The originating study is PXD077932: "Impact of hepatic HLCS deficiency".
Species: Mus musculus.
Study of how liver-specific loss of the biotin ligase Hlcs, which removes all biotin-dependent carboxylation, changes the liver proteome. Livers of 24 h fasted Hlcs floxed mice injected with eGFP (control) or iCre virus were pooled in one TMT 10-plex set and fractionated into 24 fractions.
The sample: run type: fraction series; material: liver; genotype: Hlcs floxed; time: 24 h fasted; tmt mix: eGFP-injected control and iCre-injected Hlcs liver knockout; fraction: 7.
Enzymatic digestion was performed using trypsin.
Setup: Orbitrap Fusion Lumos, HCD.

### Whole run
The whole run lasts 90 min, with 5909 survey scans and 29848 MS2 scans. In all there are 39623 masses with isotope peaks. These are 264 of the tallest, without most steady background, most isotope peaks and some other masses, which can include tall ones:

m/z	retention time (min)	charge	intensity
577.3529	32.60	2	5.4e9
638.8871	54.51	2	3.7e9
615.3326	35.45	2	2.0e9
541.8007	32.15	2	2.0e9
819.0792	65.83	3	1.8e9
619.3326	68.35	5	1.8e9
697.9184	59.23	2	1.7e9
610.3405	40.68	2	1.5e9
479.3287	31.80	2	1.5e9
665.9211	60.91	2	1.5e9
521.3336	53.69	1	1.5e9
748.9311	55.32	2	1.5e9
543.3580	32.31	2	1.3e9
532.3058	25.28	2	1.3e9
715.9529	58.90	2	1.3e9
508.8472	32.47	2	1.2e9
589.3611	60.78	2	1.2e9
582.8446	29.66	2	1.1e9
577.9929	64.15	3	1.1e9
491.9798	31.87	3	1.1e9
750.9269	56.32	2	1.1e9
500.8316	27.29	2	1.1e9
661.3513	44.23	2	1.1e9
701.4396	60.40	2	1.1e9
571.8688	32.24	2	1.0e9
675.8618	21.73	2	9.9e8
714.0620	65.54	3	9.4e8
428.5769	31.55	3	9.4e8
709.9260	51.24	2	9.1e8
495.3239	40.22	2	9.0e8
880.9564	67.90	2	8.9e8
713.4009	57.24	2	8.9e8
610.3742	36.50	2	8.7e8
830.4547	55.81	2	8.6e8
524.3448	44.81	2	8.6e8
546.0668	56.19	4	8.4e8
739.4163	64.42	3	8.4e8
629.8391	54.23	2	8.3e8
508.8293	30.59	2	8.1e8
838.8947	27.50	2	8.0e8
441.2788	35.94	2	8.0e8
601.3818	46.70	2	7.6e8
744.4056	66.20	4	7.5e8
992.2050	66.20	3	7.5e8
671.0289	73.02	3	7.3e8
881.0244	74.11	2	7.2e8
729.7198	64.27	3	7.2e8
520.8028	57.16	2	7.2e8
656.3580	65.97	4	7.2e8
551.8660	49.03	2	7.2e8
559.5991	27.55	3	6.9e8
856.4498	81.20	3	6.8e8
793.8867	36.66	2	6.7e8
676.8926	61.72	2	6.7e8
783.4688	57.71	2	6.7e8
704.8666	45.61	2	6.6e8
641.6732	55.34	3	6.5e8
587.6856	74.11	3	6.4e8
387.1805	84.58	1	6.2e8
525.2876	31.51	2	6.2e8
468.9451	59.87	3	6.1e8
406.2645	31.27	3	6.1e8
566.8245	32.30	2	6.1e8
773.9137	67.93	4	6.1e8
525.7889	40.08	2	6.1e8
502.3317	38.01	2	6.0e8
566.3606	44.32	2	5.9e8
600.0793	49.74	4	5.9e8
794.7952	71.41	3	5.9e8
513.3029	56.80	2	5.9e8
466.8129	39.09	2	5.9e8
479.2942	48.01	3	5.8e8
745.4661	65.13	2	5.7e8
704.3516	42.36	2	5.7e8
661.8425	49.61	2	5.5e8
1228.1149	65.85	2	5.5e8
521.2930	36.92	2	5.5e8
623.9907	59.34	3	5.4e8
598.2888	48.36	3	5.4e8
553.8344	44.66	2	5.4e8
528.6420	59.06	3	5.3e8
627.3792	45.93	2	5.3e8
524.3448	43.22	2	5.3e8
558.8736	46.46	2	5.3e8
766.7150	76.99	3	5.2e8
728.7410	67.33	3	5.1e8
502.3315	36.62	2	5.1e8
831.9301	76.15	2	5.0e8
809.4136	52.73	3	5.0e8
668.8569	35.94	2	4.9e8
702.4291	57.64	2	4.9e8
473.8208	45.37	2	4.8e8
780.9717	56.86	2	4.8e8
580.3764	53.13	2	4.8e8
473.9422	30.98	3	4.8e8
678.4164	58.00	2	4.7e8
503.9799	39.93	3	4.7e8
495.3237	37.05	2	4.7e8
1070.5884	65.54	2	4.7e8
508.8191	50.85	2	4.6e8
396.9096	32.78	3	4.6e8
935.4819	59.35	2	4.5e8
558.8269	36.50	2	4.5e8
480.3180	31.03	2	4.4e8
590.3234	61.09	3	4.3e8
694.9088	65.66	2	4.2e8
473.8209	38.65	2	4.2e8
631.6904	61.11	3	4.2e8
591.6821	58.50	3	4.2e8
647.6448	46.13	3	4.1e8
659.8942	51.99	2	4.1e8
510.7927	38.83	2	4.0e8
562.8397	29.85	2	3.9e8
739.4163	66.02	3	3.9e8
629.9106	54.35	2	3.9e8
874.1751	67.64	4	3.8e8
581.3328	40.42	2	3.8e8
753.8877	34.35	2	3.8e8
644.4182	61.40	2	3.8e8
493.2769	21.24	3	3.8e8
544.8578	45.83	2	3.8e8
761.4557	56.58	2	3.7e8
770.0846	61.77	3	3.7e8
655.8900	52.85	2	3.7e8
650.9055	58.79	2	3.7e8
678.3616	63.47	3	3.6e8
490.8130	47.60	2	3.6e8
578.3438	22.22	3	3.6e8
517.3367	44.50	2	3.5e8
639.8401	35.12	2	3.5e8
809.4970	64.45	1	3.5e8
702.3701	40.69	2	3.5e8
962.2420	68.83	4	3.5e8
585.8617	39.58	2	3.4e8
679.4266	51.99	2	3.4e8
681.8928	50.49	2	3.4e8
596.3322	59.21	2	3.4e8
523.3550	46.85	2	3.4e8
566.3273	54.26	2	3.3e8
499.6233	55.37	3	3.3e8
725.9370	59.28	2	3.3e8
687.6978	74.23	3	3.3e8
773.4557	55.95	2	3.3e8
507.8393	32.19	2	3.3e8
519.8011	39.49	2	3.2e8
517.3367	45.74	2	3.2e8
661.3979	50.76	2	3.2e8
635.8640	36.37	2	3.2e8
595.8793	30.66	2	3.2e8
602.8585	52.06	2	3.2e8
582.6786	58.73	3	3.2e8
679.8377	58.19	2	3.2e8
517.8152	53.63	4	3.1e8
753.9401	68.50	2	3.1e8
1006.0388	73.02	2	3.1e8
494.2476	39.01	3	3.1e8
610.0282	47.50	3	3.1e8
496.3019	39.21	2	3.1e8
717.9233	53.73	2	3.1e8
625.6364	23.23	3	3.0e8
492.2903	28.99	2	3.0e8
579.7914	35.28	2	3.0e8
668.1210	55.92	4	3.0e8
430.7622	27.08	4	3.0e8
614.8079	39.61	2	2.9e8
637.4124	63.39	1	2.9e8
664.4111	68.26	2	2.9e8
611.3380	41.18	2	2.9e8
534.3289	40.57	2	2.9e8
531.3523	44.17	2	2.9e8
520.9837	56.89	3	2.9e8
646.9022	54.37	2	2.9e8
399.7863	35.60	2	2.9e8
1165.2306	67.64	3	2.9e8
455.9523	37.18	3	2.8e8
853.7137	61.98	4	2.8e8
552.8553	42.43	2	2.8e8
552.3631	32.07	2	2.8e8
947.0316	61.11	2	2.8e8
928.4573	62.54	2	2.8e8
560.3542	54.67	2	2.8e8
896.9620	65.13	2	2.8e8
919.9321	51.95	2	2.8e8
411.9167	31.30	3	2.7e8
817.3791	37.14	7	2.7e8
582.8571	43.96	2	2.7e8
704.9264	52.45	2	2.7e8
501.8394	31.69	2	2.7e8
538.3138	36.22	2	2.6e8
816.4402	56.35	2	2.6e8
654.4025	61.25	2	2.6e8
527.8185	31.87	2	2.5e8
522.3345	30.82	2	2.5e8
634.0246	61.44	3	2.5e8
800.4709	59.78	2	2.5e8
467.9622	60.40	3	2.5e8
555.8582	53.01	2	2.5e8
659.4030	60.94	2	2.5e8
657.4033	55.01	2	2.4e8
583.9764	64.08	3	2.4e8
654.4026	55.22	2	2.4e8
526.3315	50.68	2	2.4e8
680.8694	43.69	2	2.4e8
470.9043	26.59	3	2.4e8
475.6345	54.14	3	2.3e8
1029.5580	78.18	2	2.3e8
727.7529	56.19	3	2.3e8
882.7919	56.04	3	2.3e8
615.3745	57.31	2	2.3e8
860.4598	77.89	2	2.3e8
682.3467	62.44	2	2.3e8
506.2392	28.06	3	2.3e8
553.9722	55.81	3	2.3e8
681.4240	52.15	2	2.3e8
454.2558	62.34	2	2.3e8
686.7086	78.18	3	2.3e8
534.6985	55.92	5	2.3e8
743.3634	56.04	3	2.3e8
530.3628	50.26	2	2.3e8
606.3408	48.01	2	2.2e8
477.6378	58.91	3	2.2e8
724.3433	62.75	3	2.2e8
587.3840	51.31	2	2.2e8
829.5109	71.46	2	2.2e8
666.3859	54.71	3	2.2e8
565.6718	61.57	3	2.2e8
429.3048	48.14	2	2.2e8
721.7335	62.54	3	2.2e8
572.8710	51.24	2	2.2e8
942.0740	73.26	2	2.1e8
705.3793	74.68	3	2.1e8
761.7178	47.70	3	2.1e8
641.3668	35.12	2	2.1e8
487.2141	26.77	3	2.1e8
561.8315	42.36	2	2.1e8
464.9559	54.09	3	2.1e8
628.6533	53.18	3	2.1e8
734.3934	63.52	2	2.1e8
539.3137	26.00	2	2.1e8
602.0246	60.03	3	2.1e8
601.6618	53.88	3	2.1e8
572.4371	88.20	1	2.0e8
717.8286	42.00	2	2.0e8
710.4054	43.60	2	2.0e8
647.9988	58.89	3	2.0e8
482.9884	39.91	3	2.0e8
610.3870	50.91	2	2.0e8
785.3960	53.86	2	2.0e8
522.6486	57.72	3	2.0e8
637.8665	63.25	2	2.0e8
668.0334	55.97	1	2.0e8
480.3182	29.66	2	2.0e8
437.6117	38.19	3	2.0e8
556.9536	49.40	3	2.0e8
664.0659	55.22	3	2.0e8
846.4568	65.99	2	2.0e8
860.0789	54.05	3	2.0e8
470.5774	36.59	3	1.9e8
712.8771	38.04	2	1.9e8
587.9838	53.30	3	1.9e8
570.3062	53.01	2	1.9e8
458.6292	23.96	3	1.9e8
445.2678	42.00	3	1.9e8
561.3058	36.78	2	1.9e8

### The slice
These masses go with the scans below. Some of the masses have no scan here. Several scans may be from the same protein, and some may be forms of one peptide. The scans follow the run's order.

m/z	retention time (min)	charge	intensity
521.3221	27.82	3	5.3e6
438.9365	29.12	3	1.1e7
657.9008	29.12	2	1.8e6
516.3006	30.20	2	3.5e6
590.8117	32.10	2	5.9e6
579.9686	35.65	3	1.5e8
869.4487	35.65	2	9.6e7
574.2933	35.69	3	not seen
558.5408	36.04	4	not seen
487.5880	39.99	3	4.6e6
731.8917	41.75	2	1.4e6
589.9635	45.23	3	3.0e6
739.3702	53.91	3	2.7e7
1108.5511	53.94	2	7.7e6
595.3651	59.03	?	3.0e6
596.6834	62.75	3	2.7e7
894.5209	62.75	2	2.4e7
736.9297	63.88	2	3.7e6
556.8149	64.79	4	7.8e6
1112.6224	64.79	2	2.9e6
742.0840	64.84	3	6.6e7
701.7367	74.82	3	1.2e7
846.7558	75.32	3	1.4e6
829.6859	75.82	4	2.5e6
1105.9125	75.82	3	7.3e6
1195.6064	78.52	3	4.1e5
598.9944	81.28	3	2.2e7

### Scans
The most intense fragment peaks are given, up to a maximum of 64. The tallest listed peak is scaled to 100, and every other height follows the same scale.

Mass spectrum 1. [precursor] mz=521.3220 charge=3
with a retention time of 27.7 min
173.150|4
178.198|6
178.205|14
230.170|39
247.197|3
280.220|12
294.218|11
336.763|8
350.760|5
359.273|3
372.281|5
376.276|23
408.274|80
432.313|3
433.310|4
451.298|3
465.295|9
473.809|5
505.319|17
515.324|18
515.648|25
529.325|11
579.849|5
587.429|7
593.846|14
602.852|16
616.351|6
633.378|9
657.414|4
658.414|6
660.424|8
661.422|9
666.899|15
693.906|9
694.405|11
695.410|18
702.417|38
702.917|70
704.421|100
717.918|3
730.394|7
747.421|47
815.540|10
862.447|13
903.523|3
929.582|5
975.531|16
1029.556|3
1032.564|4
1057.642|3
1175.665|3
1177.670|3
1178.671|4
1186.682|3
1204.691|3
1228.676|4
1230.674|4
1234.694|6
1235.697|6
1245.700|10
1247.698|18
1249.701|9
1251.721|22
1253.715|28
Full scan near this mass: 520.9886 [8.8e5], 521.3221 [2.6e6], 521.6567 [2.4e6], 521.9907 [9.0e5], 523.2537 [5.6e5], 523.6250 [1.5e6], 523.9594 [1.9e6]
Suggested sequence: [+229.1629]-K[+229.1629]LDNQEK[+229.1629] (0.99)
Peak identities: 408.274 = b3^2, 747.421 = y4, 230.170 = cleaved tag, 515.648 = precursor-NH3^3, 376.276 = y1, 515.324 = precursor-H2O^3, 505.319 = y2, 975.531 = y6, 593.846 = b6^2, 862.447 = y5, 529.325 = b5^2, 294.218 = b1^2, 815.540 = b3, 633.378 = y3, 465.295 = b4^2, 587.429 = b1, 730.394 = y4-NH3, 616.351 = y3-NH3, 929.582 = b4, 350.760 = b2^2, 1057.642 = b5, 1186.682 = b6

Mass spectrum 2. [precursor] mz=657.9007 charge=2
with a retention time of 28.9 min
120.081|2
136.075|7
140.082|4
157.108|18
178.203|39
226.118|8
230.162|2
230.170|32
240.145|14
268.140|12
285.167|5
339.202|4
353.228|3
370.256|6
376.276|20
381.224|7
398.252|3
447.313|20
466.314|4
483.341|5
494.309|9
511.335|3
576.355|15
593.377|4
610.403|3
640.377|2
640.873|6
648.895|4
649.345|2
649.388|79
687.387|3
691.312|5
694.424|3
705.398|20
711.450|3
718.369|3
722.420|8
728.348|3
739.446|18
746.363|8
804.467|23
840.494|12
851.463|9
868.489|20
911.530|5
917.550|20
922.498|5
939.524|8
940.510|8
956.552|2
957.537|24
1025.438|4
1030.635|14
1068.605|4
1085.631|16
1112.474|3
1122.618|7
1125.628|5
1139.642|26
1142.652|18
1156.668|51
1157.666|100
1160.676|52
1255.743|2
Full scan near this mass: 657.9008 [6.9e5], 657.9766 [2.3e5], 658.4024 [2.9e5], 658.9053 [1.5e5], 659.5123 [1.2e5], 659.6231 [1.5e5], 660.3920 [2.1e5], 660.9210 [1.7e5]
Suggested sequence: RQIIVEEAK[+229.1629] (0.99)
Peak identities: 649.388 = precursor-NH3^2, 230.170 = cleaved tag, 804.467 = y5, 917.550 = y6, 376.276 = y1, 868.489 = b7, 705.398 = y4, 447.313 = y2, 739.446 = b6, 576.355 = y3, 1030.635 = y7, 268.140 = b2-NH3, 840.494 = a7, 851.463 = b7-NH3, 494.309 = b4-NH3, 939.524 = b8, 722.420 = b6-NH3, 381.224 = b3-NH3, 370.256 = a3, 483.341 = a4, 911.530 = a8, 922.498 = b8-NH3, 285.167 = b2, 593.377 = b5-NH3, 648.895 = precursor-H2O^2, 610.403 = b5, 511.335 = b4, 687.387 = y4-H2O, 398.252 = b3, 711.450 = a6

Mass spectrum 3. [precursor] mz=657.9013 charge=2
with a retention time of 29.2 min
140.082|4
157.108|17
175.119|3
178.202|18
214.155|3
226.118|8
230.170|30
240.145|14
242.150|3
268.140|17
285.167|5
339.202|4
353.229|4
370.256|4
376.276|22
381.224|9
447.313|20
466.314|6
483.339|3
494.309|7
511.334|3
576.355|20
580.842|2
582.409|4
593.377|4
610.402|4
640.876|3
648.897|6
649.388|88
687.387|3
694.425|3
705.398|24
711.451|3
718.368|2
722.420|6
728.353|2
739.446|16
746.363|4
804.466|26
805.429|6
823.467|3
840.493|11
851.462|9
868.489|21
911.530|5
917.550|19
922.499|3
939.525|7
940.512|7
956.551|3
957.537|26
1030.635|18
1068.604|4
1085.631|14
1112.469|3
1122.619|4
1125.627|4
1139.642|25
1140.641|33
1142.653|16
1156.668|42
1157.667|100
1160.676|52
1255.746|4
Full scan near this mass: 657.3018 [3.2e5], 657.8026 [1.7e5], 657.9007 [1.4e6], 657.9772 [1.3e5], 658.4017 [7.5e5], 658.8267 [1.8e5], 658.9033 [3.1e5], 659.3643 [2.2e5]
Same precursor as scan 2 and at about the same time. The peaks in common include scan 2's b8, y1, y2, y3, y4, y5, y6 and y7.
Suggested sequence: RQIIVEEAK[+229.1629] (0.99)
Peak identities: 649.388 = precursor-NH3^2, 230.170 = cleaved tag, 804.466 = y5, 705.398 = y4, 376.276 = y1, 868.489 = b7, 576.355 = y3, 447.313 = y2, 917.550 = y6, 1030.635 = y7, 268.140 = b2-NH3, 739.446 = b6, 840.493 = a7, 851.462 = b7-NH3, 381.224 = b3-NH3, 494.309 = b4-NH3, 939.525 = b8, 648.897 = precursor-H2O^2, 722.420 = b6-NH3, 911.530 = a8, 285.167 = b2, 582.409 = a5, 370.256 = a3, 593.377 = b5-NH3, 610.402 = b5, 483.339 = a4, 922.499 = b8-NH3, 711.451 = a6, 687.387 = y4-H2O, 242.150 = internal QI, 214.155 = internal QI-CO, 511.334 = b4

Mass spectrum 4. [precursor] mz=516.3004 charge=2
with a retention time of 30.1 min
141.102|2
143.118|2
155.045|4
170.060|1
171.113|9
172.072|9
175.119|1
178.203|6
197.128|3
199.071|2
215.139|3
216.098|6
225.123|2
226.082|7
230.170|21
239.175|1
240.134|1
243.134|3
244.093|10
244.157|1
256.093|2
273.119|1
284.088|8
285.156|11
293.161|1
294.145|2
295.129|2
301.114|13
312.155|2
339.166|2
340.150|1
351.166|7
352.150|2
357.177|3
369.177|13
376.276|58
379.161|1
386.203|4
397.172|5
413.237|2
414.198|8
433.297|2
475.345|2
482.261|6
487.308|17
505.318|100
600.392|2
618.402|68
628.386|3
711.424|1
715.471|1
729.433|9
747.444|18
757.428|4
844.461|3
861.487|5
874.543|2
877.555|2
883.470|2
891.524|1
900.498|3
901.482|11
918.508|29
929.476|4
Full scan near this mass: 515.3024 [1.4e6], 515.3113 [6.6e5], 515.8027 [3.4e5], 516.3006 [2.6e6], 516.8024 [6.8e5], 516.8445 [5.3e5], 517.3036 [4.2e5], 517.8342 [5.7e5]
Suggested sequence: IGNELEK[+229.1629] (0.99)
Peak identities: 505.318 = y2, 618.402 = y3, 376.276 = y1, 918.508 = y6, 230.170 = cleaved tag, 747.444 = y4, 487.308 = y2-H2O, 301.114 = internal GNE, 285.156 = b3, 901.482 = y6-NH3, 244.093 = internal NE, 729.433 = y4-H2O, 172.072 = internal GN, 171.113 = b2, 414.198 = b4, 226.082 = internal NE-H2O, 216.098 = internal NE-CO, 397.172 = b4-NH3, 861.487 = y5, 386.203 = a4, 215.139 = internal EL-CO, 357.177 = internal NEL, 243.134 = internal EL, 844.461 = y5-NH3, 900.498 = y6-H2O, 600.392 = y3-H2O, 339.166 = internal NEL-H2O, 143.118 = a2, 225.123 = internal EL-H2O

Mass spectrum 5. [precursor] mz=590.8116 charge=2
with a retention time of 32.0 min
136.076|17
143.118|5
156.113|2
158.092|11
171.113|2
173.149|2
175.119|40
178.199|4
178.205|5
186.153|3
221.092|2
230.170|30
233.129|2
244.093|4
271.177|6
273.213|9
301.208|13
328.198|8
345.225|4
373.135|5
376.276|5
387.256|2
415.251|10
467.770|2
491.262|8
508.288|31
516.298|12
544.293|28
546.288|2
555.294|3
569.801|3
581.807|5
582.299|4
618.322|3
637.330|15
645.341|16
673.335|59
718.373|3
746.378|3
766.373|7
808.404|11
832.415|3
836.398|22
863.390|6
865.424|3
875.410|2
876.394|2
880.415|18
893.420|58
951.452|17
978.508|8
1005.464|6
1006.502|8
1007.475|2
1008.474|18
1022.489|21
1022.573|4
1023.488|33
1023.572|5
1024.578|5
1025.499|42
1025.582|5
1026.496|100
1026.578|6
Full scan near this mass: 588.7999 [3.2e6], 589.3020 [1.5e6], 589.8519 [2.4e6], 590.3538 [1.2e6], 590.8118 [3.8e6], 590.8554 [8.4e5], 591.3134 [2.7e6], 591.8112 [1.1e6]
Suggested sequence: [+229.1629]-ANEEYGLR (0.99)
Peak identities: 673.335 = b4, 893.420 = b6, 175.119 = y1, 508.288 = y4, 230.170 = cleaved tag, 544.293 = b3, 836.398 = b5, 880.415 = y7, 136.076 = imm. Y, 645.341 = a4, 637.330 = y5, 301.208 = b1, 516.298 = a3, 158.092 = y1-NH3, 808.404 = a5, 415.251 = b2, 273.213 = a1, 491.262 = y4-NH3, 328.198 = y3-NH3, 978.508 = a7, 1006.502 = b7, 766.373 = y6, 863.390 = y7-NH3, 271.177 = y2-NH3, 143.118 = internal GL-CO, 373.135 = internal NEE, 581.807 = precursor-H2O^2, 345.225 = y3, 582.299 = precursor-NH3^2, 244.093 = internal NE, 865.424 = a6, 171.113 = internal GL, 876.394 = b6-NH3, 875.410 = b6-H2O, 221.092 = internal YG, 387.256 = a2

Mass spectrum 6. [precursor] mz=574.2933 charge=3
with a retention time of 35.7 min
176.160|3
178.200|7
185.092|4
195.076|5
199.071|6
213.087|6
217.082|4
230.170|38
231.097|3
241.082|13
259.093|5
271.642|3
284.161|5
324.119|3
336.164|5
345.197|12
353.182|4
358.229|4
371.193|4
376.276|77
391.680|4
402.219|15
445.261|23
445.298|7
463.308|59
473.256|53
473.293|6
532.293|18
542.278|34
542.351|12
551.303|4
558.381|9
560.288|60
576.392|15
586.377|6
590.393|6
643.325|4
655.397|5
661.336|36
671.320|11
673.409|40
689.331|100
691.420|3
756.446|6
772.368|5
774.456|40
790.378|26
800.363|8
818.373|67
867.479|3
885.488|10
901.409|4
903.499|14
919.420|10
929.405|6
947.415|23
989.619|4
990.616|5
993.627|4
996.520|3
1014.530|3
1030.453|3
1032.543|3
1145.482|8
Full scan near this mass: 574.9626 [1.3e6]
Suggested sequence: [+229.1629]-DGASEEETN[-17.0265]LSK[+229.1629] (0.75); or something unlisted (0.25)
Peak identities: 689.331 = b5, 376.276 = y1, 818.373 = b6, 560.288 = b4, 463.308 = y2, 473.256 = b3, 774.456 = y5, 673.409 = y4, 230.170 = cleaved tag, 661.336 = a5, 542.278 = b4-H2O, 790.378 = a6, 947.415 = b7, 445.261 = a3, 532.293 = a4, 402.219 = b2, 576.392 = y3, 903.499 = y6, 241.082 = internal EE-H2O, 345.197 = b1, 671.320 = b5-H2O, 885.488 = y6-H2O, 919.420 = a7, 558.381 = y3-H2O, 1145.482 = b9, 800.363 = b6-H2O, 445.298 = y2-H2O, 199.071 = internal TN[-17.0265], 929.405 = b7-H2O, 756.446 = y5-H2O, 213.087 = internal ET-H2O, 259.093 = internal EE, 655.397 = y4-H2O, 217.082 = internal SE, 1032.543 = y7, 1030.453 = b8-H2O, 231.097 = internal ET, 1014.530 = y7-H2O

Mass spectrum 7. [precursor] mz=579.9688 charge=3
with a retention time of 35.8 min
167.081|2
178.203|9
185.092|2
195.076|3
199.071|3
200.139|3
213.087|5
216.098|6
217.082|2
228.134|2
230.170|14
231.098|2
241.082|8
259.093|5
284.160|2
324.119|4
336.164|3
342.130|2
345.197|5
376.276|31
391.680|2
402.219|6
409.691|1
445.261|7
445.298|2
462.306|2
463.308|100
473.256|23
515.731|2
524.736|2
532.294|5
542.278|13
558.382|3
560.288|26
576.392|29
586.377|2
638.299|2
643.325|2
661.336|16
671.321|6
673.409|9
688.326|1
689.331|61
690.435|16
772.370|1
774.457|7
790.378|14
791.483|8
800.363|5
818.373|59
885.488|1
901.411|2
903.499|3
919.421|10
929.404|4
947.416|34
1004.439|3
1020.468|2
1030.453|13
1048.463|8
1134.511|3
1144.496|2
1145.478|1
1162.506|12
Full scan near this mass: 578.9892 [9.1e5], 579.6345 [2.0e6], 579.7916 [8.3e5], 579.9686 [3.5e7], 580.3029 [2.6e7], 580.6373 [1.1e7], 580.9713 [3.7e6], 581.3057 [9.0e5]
Suggested sequence: [+229.1629]-DGASEEETNLSK[+229.1629] (0.99)
Peak identities: 463.308 = y2, 689.331 = b5, 818.373 = b6, 947.416 = b7, 376.276 = y1, 576.392 = y3, 560.288 = b4, 473.256 = b3, 690.435 = y4, 661.336 = a5, 230.170 = cleaved tag, 790.378 = a6, 542.278 = b4-H2O, 1030.453 = b8-H2O, 1162.506 = b9, 919.421 = a7, 673.409 = y4-NH3, 791.483 = y5, 241.082 = internal EE-H2O, 1048.463 = b8, 774.457 = y5-NH3, 445.261 = a3, 671.321 = b5-H2O, 216.098 = internal TN, 402.219 = b2, 213.087 = internal ET-H2O, 259.093 = internal EE, 800.363 = b6-H2O, 345.197 = b1, 532.294 = a4, 929.404 = b7-H2O, 200.139 = internal NL-CO, 199.071 = internal SE-H2O, 558.382 = y3-H2O, 903.499 = y6-NH3, 1134.511 = a9, 1020.468 = a8, 445.298 = y2-H2O, 1144.496 = b9-H2O, 231.098 = internal ET, 217.082 = internal SE, 228.134 = internal NL, 1145.478 = b9-NH3

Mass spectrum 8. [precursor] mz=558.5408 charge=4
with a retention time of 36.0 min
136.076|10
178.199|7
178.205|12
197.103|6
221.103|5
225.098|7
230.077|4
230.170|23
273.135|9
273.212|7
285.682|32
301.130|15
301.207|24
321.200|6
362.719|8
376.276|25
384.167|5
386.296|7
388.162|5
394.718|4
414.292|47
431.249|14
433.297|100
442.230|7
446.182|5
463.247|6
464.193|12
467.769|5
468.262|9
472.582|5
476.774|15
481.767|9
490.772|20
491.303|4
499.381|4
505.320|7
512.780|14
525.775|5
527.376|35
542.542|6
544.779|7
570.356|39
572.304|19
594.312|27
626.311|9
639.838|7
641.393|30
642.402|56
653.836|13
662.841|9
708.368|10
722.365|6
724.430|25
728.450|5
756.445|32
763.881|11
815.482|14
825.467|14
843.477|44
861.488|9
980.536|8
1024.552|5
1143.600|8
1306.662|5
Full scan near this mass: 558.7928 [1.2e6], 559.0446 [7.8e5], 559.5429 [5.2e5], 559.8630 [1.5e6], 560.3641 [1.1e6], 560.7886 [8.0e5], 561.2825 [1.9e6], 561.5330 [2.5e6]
Suggested sequence: [+229.1629]-ALLN[+0.9840]NSHYYHM[+15.9949]AHGK[+229.1629] (0.95)
Peak identities: 433.297 = y2, 642.402 = b4, 414.292 = b2, 843.477 = b6, 570.356 = y3, 527.376 = b3, 756.445 = b5, 285.682 = y3^2, 641.393 = y4, 594.312 = y8-CH4SO^2, 724.430 = y5-CH4SO, 376.276 = y1, 301.207 = b1, 230.170 = cleaved tag, 490.772 = b7^2, 572.304 = b8^2, 301.130 = internal HY, 825.467 = b6-H2O, 512.780 = y7-CH4SO^2, 815.482 = a6, 431.249 = y6-CH4SO^2, 653.836 = b9^2, 464.193 = internal HYY, 136.076 = imm. Y, 273.135 = internal HY-CO, 626.311 = y8^2, 481.767 = b7-H2O^2, 861.488 = y6-CH4SO, 980.536 = b7, 1143.600 = b8, 362.719 = y5-CH4SO^2, 544.779 = y7^2, 386.296 = a2, 225.098 = internal SH, 273.212 = a1, 722.365 = b10^2, 542.542 = precursor-CH4SO^4, 463.247 = y6^2, 197.103 = internal SH-CO, 321.200 = y4^2, 388.162 = internal SHY, 1306.662 = b9, 728.450 = a5, 1024.552 = y7-CH4SO, 230.077 = internal N[+0.9840]N, 499.381 = a3, 394.718 = y5^2

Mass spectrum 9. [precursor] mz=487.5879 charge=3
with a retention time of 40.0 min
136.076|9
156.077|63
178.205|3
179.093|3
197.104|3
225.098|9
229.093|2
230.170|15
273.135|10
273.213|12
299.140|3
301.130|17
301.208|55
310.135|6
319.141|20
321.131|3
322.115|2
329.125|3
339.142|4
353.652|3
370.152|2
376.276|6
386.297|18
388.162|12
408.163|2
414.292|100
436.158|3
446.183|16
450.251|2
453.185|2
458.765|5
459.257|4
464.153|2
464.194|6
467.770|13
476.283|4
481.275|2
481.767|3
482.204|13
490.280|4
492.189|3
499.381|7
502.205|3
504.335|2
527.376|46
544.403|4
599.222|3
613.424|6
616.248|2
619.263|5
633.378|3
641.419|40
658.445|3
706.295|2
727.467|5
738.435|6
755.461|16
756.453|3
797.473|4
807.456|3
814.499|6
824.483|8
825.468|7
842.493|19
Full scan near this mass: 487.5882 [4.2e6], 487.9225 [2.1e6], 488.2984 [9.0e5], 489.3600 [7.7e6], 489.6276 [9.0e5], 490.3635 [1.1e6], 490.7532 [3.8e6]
Compared with scan 8, this peptide measures about 770.39 Da lighter. Recurring here: that scan's b1, b2 and b3.
Suggested sequence: [+229.1629]-ALLNNSHYYH (0.99)
Peak identities: 414.292 = b2, 156.077 = y1, 301.208 = b1, 527.376 = b3, 641.419 = b4, 319.141 = y2, 842.493 = b6, 386.297 = a2, 301.130 = y2-H2O, 755.461 = b5, 230.170 = cleaved tag, 482.204 = y3, 388.162 = internal SHY, 273.213 = a1, 136.076 = imm. Y, 225.098 = internal SH, 824.483 = b6-H2O, 499.381 = a3, 825.468 = b6-NH3, 310.135 = y4^2, 814.499 = a6, 613.424 = a4, 738.435 = b5-NH3, 464.194 = y3-H2O, 619.263 = y4, 727.467 = a5, 339.142 = internal NSH, 490.280 = b7^2, 321.131 = internal NSH-H2O, 353.652 = y5^2, 481.767 = b7-NH3^2, 502.205 = internal NSHY, 197.104 = internal SH-CO, 706.295 = y5, 370.152 = internal SHY-H2O, 229.093 = internal NN, 481.275 = b7-H2O^2, 453.185 = internal NNSH

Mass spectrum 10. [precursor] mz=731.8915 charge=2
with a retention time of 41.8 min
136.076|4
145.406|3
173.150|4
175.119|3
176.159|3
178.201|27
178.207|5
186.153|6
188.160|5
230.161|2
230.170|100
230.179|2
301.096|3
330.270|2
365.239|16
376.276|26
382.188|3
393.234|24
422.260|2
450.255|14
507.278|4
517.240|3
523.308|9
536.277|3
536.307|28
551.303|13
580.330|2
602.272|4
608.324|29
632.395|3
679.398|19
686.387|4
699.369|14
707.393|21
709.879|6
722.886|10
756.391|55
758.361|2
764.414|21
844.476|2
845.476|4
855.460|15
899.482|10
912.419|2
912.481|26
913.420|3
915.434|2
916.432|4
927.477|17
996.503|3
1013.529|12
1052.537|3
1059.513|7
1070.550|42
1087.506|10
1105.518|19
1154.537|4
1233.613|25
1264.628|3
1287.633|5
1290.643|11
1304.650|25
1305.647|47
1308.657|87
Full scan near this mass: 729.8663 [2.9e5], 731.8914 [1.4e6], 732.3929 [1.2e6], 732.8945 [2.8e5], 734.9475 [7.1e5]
Suggested sequence: [+229.1629]-YGTGVGYC[+57.0215]K[+229.1629] (0.99)
Peak identities: 230.170 = cleaved tag, 756.391 = y4, 1070.550 = y8, 608.324 = b4, 536.307 = y2, 912.481 = y6, 376.276 = y1, 393.234 = b1, 707.393 = b5, 764.414 = b6, 679.398 = a5, 927.477 = b7, 365.239 = a1, 855.460 = y5, 699.369 = y3, 450.255 = b2, 551.303 = b3, 1013.529 = y7, 899.482 = a7, 1087.506 = b8, 722.886 = precursor-H2O^2, 523.308 = a3, 1059.513 = a8, 136.076 = imm. Y, 1052.537 = y8-H2O, 996.503 = y7-NH3, 580.330 = a4, 422.260 = a2

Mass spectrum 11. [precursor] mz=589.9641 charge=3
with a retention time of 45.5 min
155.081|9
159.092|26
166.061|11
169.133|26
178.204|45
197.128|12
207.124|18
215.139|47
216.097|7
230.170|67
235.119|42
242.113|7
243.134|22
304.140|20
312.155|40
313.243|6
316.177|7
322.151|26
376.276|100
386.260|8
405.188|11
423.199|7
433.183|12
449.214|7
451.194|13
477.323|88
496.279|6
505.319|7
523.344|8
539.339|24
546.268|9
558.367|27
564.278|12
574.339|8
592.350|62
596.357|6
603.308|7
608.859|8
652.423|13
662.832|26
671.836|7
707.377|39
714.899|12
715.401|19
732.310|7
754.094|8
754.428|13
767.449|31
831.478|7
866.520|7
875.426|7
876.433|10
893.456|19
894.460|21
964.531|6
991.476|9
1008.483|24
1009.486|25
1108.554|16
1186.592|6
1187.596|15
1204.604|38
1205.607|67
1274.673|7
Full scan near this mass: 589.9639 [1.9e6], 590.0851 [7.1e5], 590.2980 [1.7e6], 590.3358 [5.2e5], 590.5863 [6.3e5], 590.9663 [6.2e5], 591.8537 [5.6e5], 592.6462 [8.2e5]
Suggested sequence: IESPHPVDWDDTK[+229.1629] (0.99)
Peak identities: 376.276 = y1, 477.323 = y2, 230.170 = cleaved tag, 592.350 = y3, 215.139 = a2, 235.119 = internal PH, 312.155 = b3-H2O, 707.377 = y4, 1204.604 = y8, 159.092 = imm. W, 169.133 = internal PV-CO, 322.151 = internal SPH, 1009.486 = y6 M+1, 1008.483 = y6, 243.134 = b2, 894.460 = y5 M+1, 304.140 = internal SPH-H2O, 893.456 = y5, 207.124 = internal PH-CO, 451.194 = internal ESPH, 197.128 = internal PV, 564.278 = b5, 876.433 = y5-NH3, 546.268 = b5-H2O, 574.339 = y3-H2O, 875.426 = b8, 449.214 = internal HPVD, 1186.592 = y8-H2O

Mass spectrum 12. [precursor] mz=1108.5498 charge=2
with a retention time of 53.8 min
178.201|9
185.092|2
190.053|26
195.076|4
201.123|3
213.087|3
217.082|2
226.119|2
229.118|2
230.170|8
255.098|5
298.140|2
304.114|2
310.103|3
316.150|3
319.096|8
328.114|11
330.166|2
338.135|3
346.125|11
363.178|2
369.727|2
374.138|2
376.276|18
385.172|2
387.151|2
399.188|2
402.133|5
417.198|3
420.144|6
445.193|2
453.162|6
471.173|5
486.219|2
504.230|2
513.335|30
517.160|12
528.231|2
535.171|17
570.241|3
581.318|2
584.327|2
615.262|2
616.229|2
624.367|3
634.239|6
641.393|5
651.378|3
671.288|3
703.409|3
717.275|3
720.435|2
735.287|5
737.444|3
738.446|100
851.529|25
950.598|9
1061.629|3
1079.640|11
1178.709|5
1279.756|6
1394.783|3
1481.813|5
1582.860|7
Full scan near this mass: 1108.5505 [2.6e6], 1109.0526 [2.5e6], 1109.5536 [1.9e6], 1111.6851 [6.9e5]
Suggested sequence: [+42.0106]-M[+15.9949]ETDVTSDTVEVLPQHK[+229.1629] (0.99)
Peak identities: 738.446 = y4, 513.335 = y2, 190.053 = b1, 851.529 = y5, 376.276 = y1, 535.171 = b4, 517.160 = b4-H2O, 328.114 = internal ETD-H2O, 346.125 = internal ETD, 1079.640 = y7, 950.598 = y6, 319.096 = b2, 230.170 = cleaved tag, 1582.860 = y12, 420.144 = b3, 634.239 = b5, 1279.756 = y9, 471.173 = b4-CH4SO, 735.287 = b6, 1178.709 = y8, 1481.813 = y11, 255.098 = b2-CH4SO, 641.393 = y3, 402.133 = b3-H2O, 1394.783 = y10, 624.367 = y3-NH3, 671.288 = b6-CH4SO, 1061.629 = y7-H2O, 316.150 = internal TDV, 201.123 = internal VT, 417.198 = internal TDVT, 717.275 = b6-H2O, 570.241 = b5-CH4SO, 445.193 = internal ETDV, 720.435 = y4-H2O, 330.166 = internal TVE, 226.119 = internal PQ, 304.114 = internal TSD, 217.082 = internal TD, 616.229 = b5-H2O, 229.118 = internal VE, 363.178 = internal PQH, 298.140 = internal TDV-H2O

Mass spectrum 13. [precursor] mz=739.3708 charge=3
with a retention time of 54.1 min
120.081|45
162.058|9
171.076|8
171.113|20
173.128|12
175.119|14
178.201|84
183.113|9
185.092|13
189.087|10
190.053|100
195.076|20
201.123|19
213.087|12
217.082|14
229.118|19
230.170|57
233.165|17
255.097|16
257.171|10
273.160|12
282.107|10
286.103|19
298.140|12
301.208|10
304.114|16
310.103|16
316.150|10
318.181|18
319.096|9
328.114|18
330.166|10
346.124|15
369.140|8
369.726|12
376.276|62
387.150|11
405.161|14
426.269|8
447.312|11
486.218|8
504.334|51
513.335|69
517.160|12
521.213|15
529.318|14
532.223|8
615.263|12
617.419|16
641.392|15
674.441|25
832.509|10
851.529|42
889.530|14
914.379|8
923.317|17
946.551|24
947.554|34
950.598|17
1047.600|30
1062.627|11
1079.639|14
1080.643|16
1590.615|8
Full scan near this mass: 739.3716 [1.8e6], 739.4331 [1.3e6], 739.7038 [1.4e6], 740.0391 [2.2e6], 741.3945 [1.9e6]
The same neutral mass as scan 12, at another charge and at about the same time. Recurring here: scan 12's b1, b2, y1, y2, y3, y5, y6 and y7.
Suggested sequence: [+42.0106]-M[+15.9949]ETDVTSDTVEVLPQHK[+229.1629] (0.99)
Peak identities: 190.053 = b1, 513.335 = y2, 376.276 = y1, 230.170 = cleaved tag, 851.529 = y5, 286.103 = internal TSD-H2O, 328.114 = internal ETD-H2O, 950.598 = y6, 1080.643 = y7 M+1, 304.114 = internal TSD, 255.097 = b2-CH4SO, 346.124 = internal ETD, 641.392 = y3, 1079.639 = y7, 405.161 = internal TSDT, 517.160 = b4-H2O, 298.140 = internal TDV-H2O, 369.726 = y4^2, 316.150 = internal TDV, 257.171 = y2^2, 330.166 = internal TVE, 162.058 = a1, 319.096 = b2, 426.269 = y5^2

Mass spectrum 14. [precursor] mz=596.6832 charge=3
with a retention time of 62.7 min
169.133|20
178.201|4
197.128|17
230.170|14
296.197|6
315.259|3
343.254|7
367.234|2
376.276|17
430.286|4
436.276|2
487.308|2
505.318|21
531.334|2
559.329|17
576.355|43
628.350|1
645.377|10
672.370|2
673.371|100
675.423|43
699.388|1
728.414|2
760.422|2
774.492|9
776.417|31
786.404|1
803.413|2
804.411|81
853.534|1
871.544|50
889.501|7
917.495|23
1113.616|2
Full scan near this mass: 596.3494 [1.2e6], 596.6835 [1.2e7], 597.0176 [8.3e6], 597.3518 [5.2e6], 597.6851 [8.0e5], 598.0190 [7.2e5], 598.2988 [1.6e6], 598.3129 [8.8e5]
Suggested sequence: [+229.1629]-ISENMIPVVAEK[+229.1629] (0.99)
Peak identities: 673.371 = b4, 804.411 = b5, 871.544 = y6, 576.355 = y3, 675.423 = y4, 776.417 = a5, 917.495 = b6, 505.318 = y2, 169.133 = internal PV-CO, 197.128 = internal PV, 376.276 = y1, 559.329 = b3, 230.170 = cleaved tag, 645.377 = a4, 774.492 = y5, 889.501 = a6, 343.254 = b1, 296.197 = internal PVV, 430.286 = b2, 315.259 = a1, 531.334 = a3, 487.308 = y2-H2O, 436.276 = y6^2, 367.234 = internal PVVA, 1113.616 = b8, 853.534 = y6-H2O, 786.404 = b5-H2O

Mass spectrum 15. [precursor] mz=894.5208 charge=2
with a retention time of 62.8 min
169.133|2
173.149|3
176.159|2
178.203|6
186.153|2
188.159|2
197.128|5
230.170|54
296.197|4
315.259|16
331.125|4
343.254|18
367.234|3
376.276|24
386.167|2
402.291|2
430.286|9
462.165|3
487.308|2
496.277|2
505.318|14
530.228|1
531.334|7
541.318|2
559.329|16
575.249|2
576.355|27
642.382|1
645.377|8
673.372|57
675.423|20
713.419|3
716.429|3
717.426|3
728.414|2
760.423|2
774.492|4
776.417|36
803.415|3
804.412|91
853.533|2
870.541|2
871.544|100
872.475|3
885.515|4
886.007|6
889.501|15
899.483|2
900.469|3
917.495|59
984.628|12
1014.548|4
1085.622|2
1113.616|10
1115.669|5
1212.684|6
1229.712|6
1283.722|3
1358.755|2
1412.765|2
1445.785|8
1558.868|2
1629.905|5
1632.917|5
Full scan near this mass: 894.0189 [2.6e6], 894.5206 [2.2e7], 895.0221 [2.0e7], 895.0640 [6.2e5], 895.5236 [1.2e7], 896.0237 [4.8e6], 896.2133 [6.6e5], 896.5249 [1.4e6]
The same neutral mass as scan 14, at another charge and at about the same time. The peaks in common include scan 14's b6, b8, y1, y2, y3, y4, y5 and y6.
Suggested sequence: [+229.1629]-ISENMIPVVAEK[+229.1629] (0.99)
Peak identities: 871.544 = y6, 804.412 = b5, 917.495 = b6, 673.372 = b4, 230.170 = cleaved tag, 776.417 = a5, 576.355 = y3, 376.276 = y1, 675.423 = y4, 343.254 = b1, 559.329 = b3, 315.259 = a1, 889.501 = a6, 505.318 = y2, 984.628 = y7, 1113.616 = b8, 430.286 = b2, 645.377 = a4, 1445.785 = y11, 531.334 = a3, 886.007 = precursor-NH3^2, 1212.684 = b9, 1229.712 = y9, 197.128 = internal PV, 1115.669 = y8, 331.125 = internal SEN, 885.515 = precursor-H2O^2, 774.492 = y5, 296.197 = internal PVV, 1014.548 = b7, 462.165 = internal SENM, 900.469 = b6-NH3, 1283.722 = b10, 367.234 = internal PVVA, 853.533 = y6-H2O, 169.133 = internal PV-CO, 1085.622 = a8, 496.277 = internal PVVAE, 541.318 = b3-H2O, 402.291 = a2, 1412.765 = b11, 1358.755 = y10, 899.483 = b6-H2O, 487.308 = y2-H2O

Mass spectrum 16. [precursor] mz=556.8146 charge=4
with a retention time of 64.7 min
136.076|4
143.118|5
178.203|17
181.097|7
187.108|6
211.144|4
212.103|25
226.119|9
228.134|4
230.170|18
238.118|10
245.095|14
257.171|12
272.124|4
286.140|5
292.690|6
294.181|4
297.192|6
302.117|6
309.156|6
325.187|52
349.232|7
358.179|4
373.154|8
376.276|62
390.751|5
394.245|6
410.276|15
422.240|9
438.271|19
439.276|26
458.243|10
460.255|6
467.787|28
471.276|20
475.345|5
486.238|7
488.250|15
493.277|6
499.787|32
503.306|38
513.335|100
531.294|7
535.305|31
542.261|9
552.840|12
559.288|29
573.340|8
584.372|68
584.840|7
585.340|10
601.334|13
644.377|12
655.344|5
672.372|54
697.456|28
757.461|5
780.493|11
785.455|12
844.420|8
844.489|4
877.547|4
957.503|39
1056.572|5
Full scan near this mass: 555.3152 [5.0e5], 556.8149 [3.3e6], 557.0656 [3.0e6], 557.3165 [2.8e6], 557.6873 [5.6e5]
Suggested sequence: IPNIYAIGDVVAGPM[+15.9949]LAHK[+229.1629] (0.95)
Peak identities: 513.335 = y2, 584.372 = y3, 376.276 = y1, 672.372 = b6, 325.187 = b3, 957.503 = b9, 503.306 = y8-CH4SO^2, 499.787 = y7^2, 535.305 = y8^2, 559.288 = internal PNIYA, 697.456 = y4, 467.787 = y7-CH4SO^2, 439.276 = y6-CH4SO^2, 212.103 = internal PN, 471.276 = y6^2, 438.271 = b4, 230.170 = cleaved tag, 488.250 = internal PNIY, 410.276 = a4, 245.095 = internal PM[+15.9949], 601.334 = b5, 552.840 = y9-CH4SO^2, 257.171 = y2^2, 785.455 = b7, 644.377 = a6, 780.493 = y5-CH4SO, 585.340 = y9^2 M+1, 226.119 = internal AGP, 573.340 = a5, 373.154 = internal AGPM[+15.9949], 584.840 = y9^2, 349.232 = y4^2, 302.117 = internal GPM[+15.9949], 292.690 = y3^2, 297.192 = a3, 286.140 = internal IGD, 1056.572 = b10, 757.461 = a7, 655.344 = b6-NH3, 136.076 = imm. Y, 358.179 = internal PM[+15.9949]L, 272.124 = internal GDV, 877.547 = y6-CH4SO, 211.144 = b2, 228.134 = internal NI, 844.489 = y5

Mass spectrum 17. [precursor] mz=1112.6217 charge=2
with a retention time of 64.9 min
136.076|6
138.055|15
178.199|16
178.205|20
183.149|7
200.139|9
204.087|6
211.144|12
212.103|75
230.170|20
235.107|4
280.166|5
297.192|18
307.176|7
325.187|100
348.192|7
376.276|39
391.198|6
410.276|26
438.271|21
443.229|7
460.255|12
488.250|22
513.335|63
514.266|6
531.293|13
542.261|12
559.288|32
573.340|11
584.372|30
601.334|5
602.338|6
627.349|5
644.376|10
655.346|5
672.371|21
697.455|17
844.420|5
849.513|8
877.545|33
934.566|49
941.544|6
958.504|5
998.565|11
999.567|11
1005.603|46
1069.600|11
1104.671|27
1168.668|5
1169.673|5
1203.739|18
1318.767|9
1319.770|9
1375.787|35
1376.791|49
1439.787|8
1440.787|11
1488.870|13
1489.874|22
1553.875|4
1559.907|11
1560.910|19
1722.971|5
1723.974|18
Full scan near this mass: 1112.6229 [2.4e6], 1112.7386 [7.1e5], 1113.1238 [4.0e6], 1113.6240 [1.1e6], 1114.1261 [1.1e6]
Same neutral mass as scan 16, at another charge and at about the same time. Recurring here: that scan's b3, b4, b5, b6, y1, y2, y3 and y4.
Suggested sequence: IPNIYAIGDVVAGPM[+15.9949]LAHK[+229.1629] (0.95)
Peak identities: 325.187 = b3, 513.335 = y2, 1376.791 = y12-CH4SO M+1, 934.566 = y7-CH4SO, 1005.603 = y8-CH4SO, 376.276 = y1, 1375.787 = y12-CH4SO, 877.545 = y6-CH4SO, 559.288 = internal PNIYA, 584.372 = y3, 1104.671 = y9-CH4SO, 410.276 = a4, 1489.874 = y13-CH4SO M+1, 488.250 = internal PNIY, 672.371 = b6, 438.271 = b4, 230.170 = cleaved tag, 1560.910 = y14-CH4SO M+1, 297.192 = a3, 1203.739 = y10-CH4SO, 697.455 = y4, 1488.870 = y13-CH4SO, 211.144 = b2, 999.567 = y7 M+1, 573.340 = a5, 1559.907 = y14-CH4SO, 998.565 = y7, 1440.787 = y12 M+1, 1069.600 = y8, 644.376 = a6, 1319.770 = y11-CH4SO M+1, 1318.767 = y11-CH4SO, 1439.787 = y12, 307.176 = b3-H2O, 183.149 = a2, 348.192 = internal IYA, 941.544 = y6, 391.198 = internal NIY, 136.076 = imm. Y, 601.334 = b5, 1169.673 = y9 M+1, 1168.668 = y9, 1722.971 = y15-CH4SO, 655.346 = b6-NH3

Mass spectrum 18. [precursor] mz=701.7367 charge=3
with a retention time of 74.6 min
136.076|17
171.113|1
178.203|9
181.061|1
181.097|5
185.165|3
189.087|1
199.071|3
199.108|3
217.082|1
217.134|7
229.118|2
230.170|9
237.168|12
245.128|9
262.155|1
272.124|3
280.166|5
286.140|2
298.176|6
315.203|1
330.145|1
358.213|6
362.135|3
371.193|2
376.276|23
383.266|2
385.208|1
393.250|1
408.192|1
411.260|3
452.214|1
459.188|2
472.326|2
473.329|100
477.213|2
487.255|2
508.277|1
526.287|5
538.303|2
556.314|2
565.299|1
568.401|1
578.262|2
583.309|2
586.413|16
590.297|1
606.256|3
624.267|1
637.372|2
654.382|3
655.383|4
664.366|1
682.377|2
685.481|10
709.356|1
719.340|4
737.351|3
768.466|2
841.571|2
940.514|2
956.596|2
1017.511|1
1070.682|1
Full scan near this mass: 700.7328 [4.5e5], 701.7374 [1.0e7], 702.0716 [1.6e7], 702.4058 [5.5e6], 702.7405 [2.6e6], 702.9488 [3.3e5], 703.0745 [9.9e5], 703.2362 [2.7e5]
Suggested sequence: ESYPFLPTVIDGVVLPK[+229.1629] (0.99)
Peak identities: 473.329 = y2, 376.276 = y1, 136.076 = imm. Y, 586.413 = y3, 237.168 = y2^2, 685.481 = y4, 245.128 = internal PF, 230.170 = cleaved tag, 217.134 = internal PF-CO, 358.213 = internal PFL, 298.176 = internal PTV, 280.166 = internal PTV-H2O, 526.287 = internal PTVID, 181.097 = internal PT-H2O, 719.340 = b6-H2O, 655.383 = internal PFLPTV, 411.260 = internal LPTV, 199.108 = internal PT, 606.256 = b5-H2O, 199.071 = b2-H2O, 362.135 = b3-H2O, 272.124 = internal DGV, 737.351 = b6, 583.309 = internal PTVIDG, 459.188 = b4-H2O, 229.118 = internal ID, 286.140 = internal IDG, 841.571 = y6, 956.596 = y7, 371.193 = internal DGVV, 556.314 = internal PFLPT, 385.208 = internal VIDG, 408.192 = internal YPF, 568.401 = y3-H2O, 709.356 = a6, 217.082 = b2, 171.113 = internal PT-CO, 189.087 = a2, 624.267 = b5

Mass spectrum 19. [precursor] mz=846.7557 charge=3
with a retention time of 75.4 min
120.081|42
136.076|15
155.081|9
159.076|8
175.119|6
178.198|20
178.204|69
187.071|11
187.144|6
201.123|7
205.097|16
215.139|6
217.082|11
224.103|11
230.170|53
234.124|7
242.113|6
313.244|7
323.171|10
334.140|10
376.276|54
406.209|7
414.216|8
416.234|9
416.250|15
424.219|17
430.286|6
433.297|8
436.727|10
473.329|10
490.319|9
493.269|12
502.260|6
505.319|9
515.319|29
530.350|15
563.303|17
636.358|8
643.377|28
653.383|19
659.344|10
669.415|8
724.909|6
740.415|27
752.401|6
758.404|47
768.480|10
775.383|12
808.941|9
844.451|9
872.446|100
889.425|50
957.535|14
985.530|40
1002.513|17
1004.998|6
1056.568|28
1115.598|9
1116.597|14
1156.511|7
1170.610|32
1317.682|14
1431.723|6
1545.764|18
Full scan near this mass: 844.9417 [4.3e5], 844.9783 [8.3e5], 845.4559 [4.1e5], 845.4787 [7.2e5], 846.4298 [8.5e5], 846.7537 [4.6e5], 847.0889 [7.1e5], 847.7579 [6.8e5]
Suggested sequence: [+229.1629]-WVQDNIANFGGNPGSVTIFGES (0.99)
Peak identities: 872.446 = b5, 230.170 = cleaved tag, 758.404 = b4, 120.081 = imm. F, 985.530 = b6, 1170.610 = b8, 515.319 = b2, 1056.568 = b7, 643.377 = b3, 1545.764 = b12, 416.250 = b1, 1317.682 = b9, 957.535 = a6, 217.082 = y2-H2O, 224.103 = internal PGS-H2O, 334.140 = internal FGE, 844.451 = a5, 242.113 = internal PGS, 1431.723 = b11

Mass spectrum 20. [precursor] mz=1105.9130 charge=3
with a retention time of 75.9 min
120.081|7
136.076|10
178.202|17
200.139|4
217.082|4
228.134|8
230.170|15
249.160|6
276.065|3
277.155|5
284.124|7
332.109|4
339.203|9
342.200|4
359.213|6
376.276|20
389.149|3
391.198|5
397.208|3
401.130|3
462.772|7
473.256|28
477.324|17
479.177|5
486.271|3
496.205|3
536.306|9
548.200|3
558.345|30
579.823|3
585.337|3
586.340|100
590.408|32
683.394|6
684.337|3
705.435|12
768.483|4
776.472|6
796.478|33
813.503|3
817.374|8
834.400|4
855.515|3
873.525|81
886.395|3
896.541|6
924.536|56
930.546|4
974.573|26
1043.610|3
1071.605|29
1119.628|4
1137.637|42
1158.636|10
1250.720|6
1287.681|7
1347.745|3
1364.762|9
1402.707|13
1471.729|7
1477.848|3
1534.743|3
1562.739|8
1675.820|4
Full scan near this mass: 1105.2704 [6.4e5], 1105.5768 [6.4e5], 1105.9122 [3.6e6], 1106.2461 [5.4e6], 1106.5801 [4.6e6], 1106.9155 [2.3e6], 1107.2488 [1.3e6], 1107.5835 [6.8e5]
Suggested sequence: [+229.1629]-ENIPLQFSEDC[+57.0215]LYLNIYTPADLTK[+229.1629] (0.99)
Peak identities: 586.340 = b3, 873.525 = y6, 924.536 = b6, 1137.637 = y8, 796.478 = b5, 590.408 = y3, 558.345 = a3, 1071.605 = b7, 473.256 = b2, 974.573 = y7, 376.276 = y1, 477.324 = y2, 230.170 = cleaved tag, 1402.707 = b10, 705.435 = y4, 136.076 = imm. Y, 1158.636 = b8, 339.203 = internal PLQ, 1364.762 = y10, 1562.739 = b11, 228.134 = internal NI, 284.124 = internal PAD, 1287.681 = b9, 120.081 = imm. F, 776.472 = y5, 1250.720 = y9, 249.160 = internal LY-CO, 896.541 = a6, 359.213 = b1, 683.394 = b4, 479.177 = internal FSED, 277.155 = internal LY, 391.198 = internal YLN, 1675.820 = b12, 768.483 = a5, 200.139 = internal NI-CO, 217.082 = internal SE, 332.109 = internal SED, 1119.628 = y8-H2O, 855.515 = y6-H2O, 1477.848 = y11, 486.271 = internal PLQF, 1347.745 = y10-NH3, 1534.743 = a11, 276.065 = internal DC[+57.0215], 397.208 = internal PADL, 1043.610 = a7, 389.149 = internal DC[+57.0215]L

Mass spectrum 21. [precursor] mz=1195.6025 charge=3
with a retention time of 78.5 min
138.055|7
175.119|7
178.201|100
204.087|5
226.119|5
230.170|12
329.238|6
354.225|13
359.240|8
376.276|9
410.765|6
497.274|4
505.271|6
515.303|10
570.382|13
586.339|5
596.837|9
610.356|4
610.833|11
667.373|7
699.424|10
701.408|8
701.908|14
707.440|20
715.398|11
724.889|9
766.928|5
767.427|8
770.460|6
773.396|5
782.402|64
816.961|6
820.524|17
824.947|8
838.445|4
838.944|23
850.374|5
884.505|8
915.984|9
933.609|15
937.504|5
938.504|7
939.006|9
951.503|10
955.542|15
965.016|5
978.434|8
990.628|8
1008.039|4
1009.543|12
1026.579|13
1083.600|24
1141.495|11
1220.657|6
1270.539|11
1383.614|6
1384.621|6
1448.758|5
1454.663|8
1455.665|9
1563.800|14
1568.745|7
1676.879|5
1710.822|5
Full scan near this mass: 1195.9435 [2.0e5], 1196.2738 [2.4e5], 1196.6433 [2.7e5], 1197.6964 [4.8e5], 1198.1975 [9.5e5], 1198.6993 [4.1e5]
Suggested sequence: [+229.1629]-VLGAHILGPGAGEMVN[+0.9840]EAALALEYGASC[+57.0215]EDIAR (0.75); or something unlisted (0.25)
Peak identities: 707.440 = b5, 820.524 = b6, 933.609 = b7, 570.382 = b4, 354.225 = b5^2, 1009.543 = b19^2, 230.170 = cleaved tag, 1270.539 = y11, 1141.495 = y10, 1455.665 = y13 M+1, 939.006 = b17^2 M+1, 767.427 = b14^2 M+1, 990.628 = b8, 359.240 = y3, 978.434 = y9, 701.408 = b13^2, 1454.663 = y13, 175.119 = y1, 938.504 = b17^2, 1384.621 = y12 M+1, 410.765 = b6^2, 329.238 = b1, 1383.614 = y12, 766.928 = b14^2, 226.119 = internal PGA, 850.374 = y7, 965.016 = b18-H2O^2

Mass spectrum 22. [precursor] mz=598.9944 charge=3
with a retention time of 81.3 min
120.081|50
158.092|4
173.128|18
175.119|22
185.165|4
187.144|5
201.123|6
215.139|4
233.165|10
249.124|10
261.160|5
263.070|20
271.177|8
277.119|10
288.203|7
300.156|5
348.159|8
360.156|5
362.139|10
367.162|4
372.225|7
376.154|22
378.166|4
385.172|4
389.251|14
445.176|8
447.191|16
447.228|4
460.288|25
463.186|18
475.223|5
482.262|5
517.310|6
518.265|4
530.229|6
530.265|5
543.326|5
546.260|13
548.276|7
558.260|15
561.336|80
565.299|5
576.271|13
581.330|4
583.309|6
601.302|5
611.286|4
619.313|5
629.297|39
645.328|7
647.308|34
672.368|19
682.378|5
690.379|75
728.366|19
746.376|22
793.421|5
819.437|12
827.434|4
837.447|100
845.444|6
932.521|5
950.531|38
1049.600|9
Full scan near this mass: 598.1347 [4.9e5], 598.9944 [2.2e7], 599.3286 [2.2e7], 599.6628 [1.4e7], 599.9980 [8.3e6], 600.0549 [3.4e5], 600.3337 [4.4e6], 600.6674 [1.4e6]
Suggested sequence: no confident match

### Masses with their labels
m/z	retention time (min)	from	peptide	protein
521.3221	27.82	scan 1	[+229.1629]-K[+229.1629]LDNQEK[+229.1629]	Dhx36
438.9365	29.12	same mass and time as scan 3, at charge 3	RQIIVEEAK[+229.1629]	Cfl2
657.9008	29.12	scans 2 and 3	RQIIVEEAK[+229.1629]	Cfl2
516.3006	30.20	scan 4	IGNELEK[+229.1629]	Tjp2
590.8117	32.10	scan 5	[+229.1629]-ANEEYGLR	Tjp2
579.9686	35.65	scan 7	[+229.1629]-DGASEEETNLSK[+229.1629]	Ces1d
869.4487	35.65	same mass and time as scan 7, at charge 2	[+229.1629]-DGASEEETNLSK[+229.1629]	Ces1d
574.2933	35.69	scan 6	[+229.1629]-DGASEEETN[-17.0265]LSK[+229.1629] (uncertain)	Ces1d, if the peptide is right
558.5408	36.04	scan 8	[+229.1629]-ALLN[+0.9840]NSHYYHM[+15.9949]AHGK[+229.1629]	Dld
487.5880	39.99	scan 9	[+229.1629]-ALLNNSHYYH	Dld
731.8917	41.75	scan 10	[+229.1629]-YGTGVGYC[+57.0215]K[+229.1629]	Acad11
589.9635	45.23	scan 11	IESPHPVDWDDTK[+229.1629]	Dhx36
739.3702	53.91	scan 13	[+42.0106]-M[+15.9949]ETDVTSDTVEVLPQHK[+229.1629]	Acad11
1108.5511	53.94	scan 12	[+42.0106]-M[+15.9949]ETDVTSDTVEVLPQHK[+229.1629]	Acad11
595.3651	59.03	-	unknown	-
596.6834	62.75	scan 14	[+229.1629]-ISENMIPVVAEK[+229.1629]	Ces1d
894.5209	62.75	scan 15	[+229.1629]-ISENMIPVVAEK[+229.1629]	Ces1d
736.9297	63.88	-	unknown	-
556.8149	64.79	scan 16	IPNIYAIGDVVAGPM[+15.9949]LAHK[+229.1629]	Dld
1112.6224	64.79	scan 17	IPNIYAIGDVVAGPM[+15.9949]LAHK[+229.1629]	Dld
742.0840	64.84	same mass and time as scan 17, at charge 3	IPNIYAIGDVVAGPM[+15.9949]LAHK[+229.1629]	Dld
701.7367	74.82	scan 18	ESYPFLPTVIDGVVLPK[+229.1629]	Ces1d
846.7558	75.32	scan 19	[+229.1629]-WVQDNIANFGGNPGSVTIFGES	Ces1d (or a close relative)
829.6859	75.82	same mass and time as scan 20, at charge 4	[+229.1629]-ENIPLQFSEDC[+57.0215]LYLNIYTPADLTK[+229.1629]	Ces1d
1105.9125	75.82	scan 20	[+229.1629]-ENIPLQFSEDC[+57.0215]LYLNIYTPADLTK[+229.1629]	Ces1d
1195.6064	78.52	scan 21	[+229.1629]-VLGAHILGPGAGEMVN[+0.9840]EAALALEYGASC[+57.0215]EDIAR (uncertain)	Dld, if the peptide is right
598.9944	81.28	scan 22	unknown	-

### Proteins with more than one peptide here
- Scans 1 and 11: 2 peptides of ATP-dependent DNA/RNA helicase DHX36 (Dhx36, Q8VHK9). These scans cover residues 132-138 and 954-966 of its 1001 residues.
- Scans 4 and 5: 2 peptides of Tight junction protein 2 (Tjp2, Q9Z0U1). These scans cover residues 295-302 and 630-636 of its 1167 residues.
- Scans 7, 14, 15, 18, 19 and 20: 5 peptides of Carboxylesterase 1D (Ces1d, Q8VCT4). These scans cover residues 106-129, 200-221, 313-329, 389-400 and 481-492 of its 565 residues. 1 of the peptides could also come from a close relative. Scan 6 may belong here too.
- Scans 8, 9, 16 and 17: 3 peptides of Dihydrolipoyl dehydrogenase, mitochondrial (Dld, O08749). These scans cover residues 90-104 and 347-365 of its 509 residues. Scan 21 may belong here too.
- Scans 10, 12 and 13: 2 peptides of Acyl-CoA dehydrogenase family member 11 (Acad11, Q80XL6). These scans cover residues 1-17 and 167-175 of its 779 residues.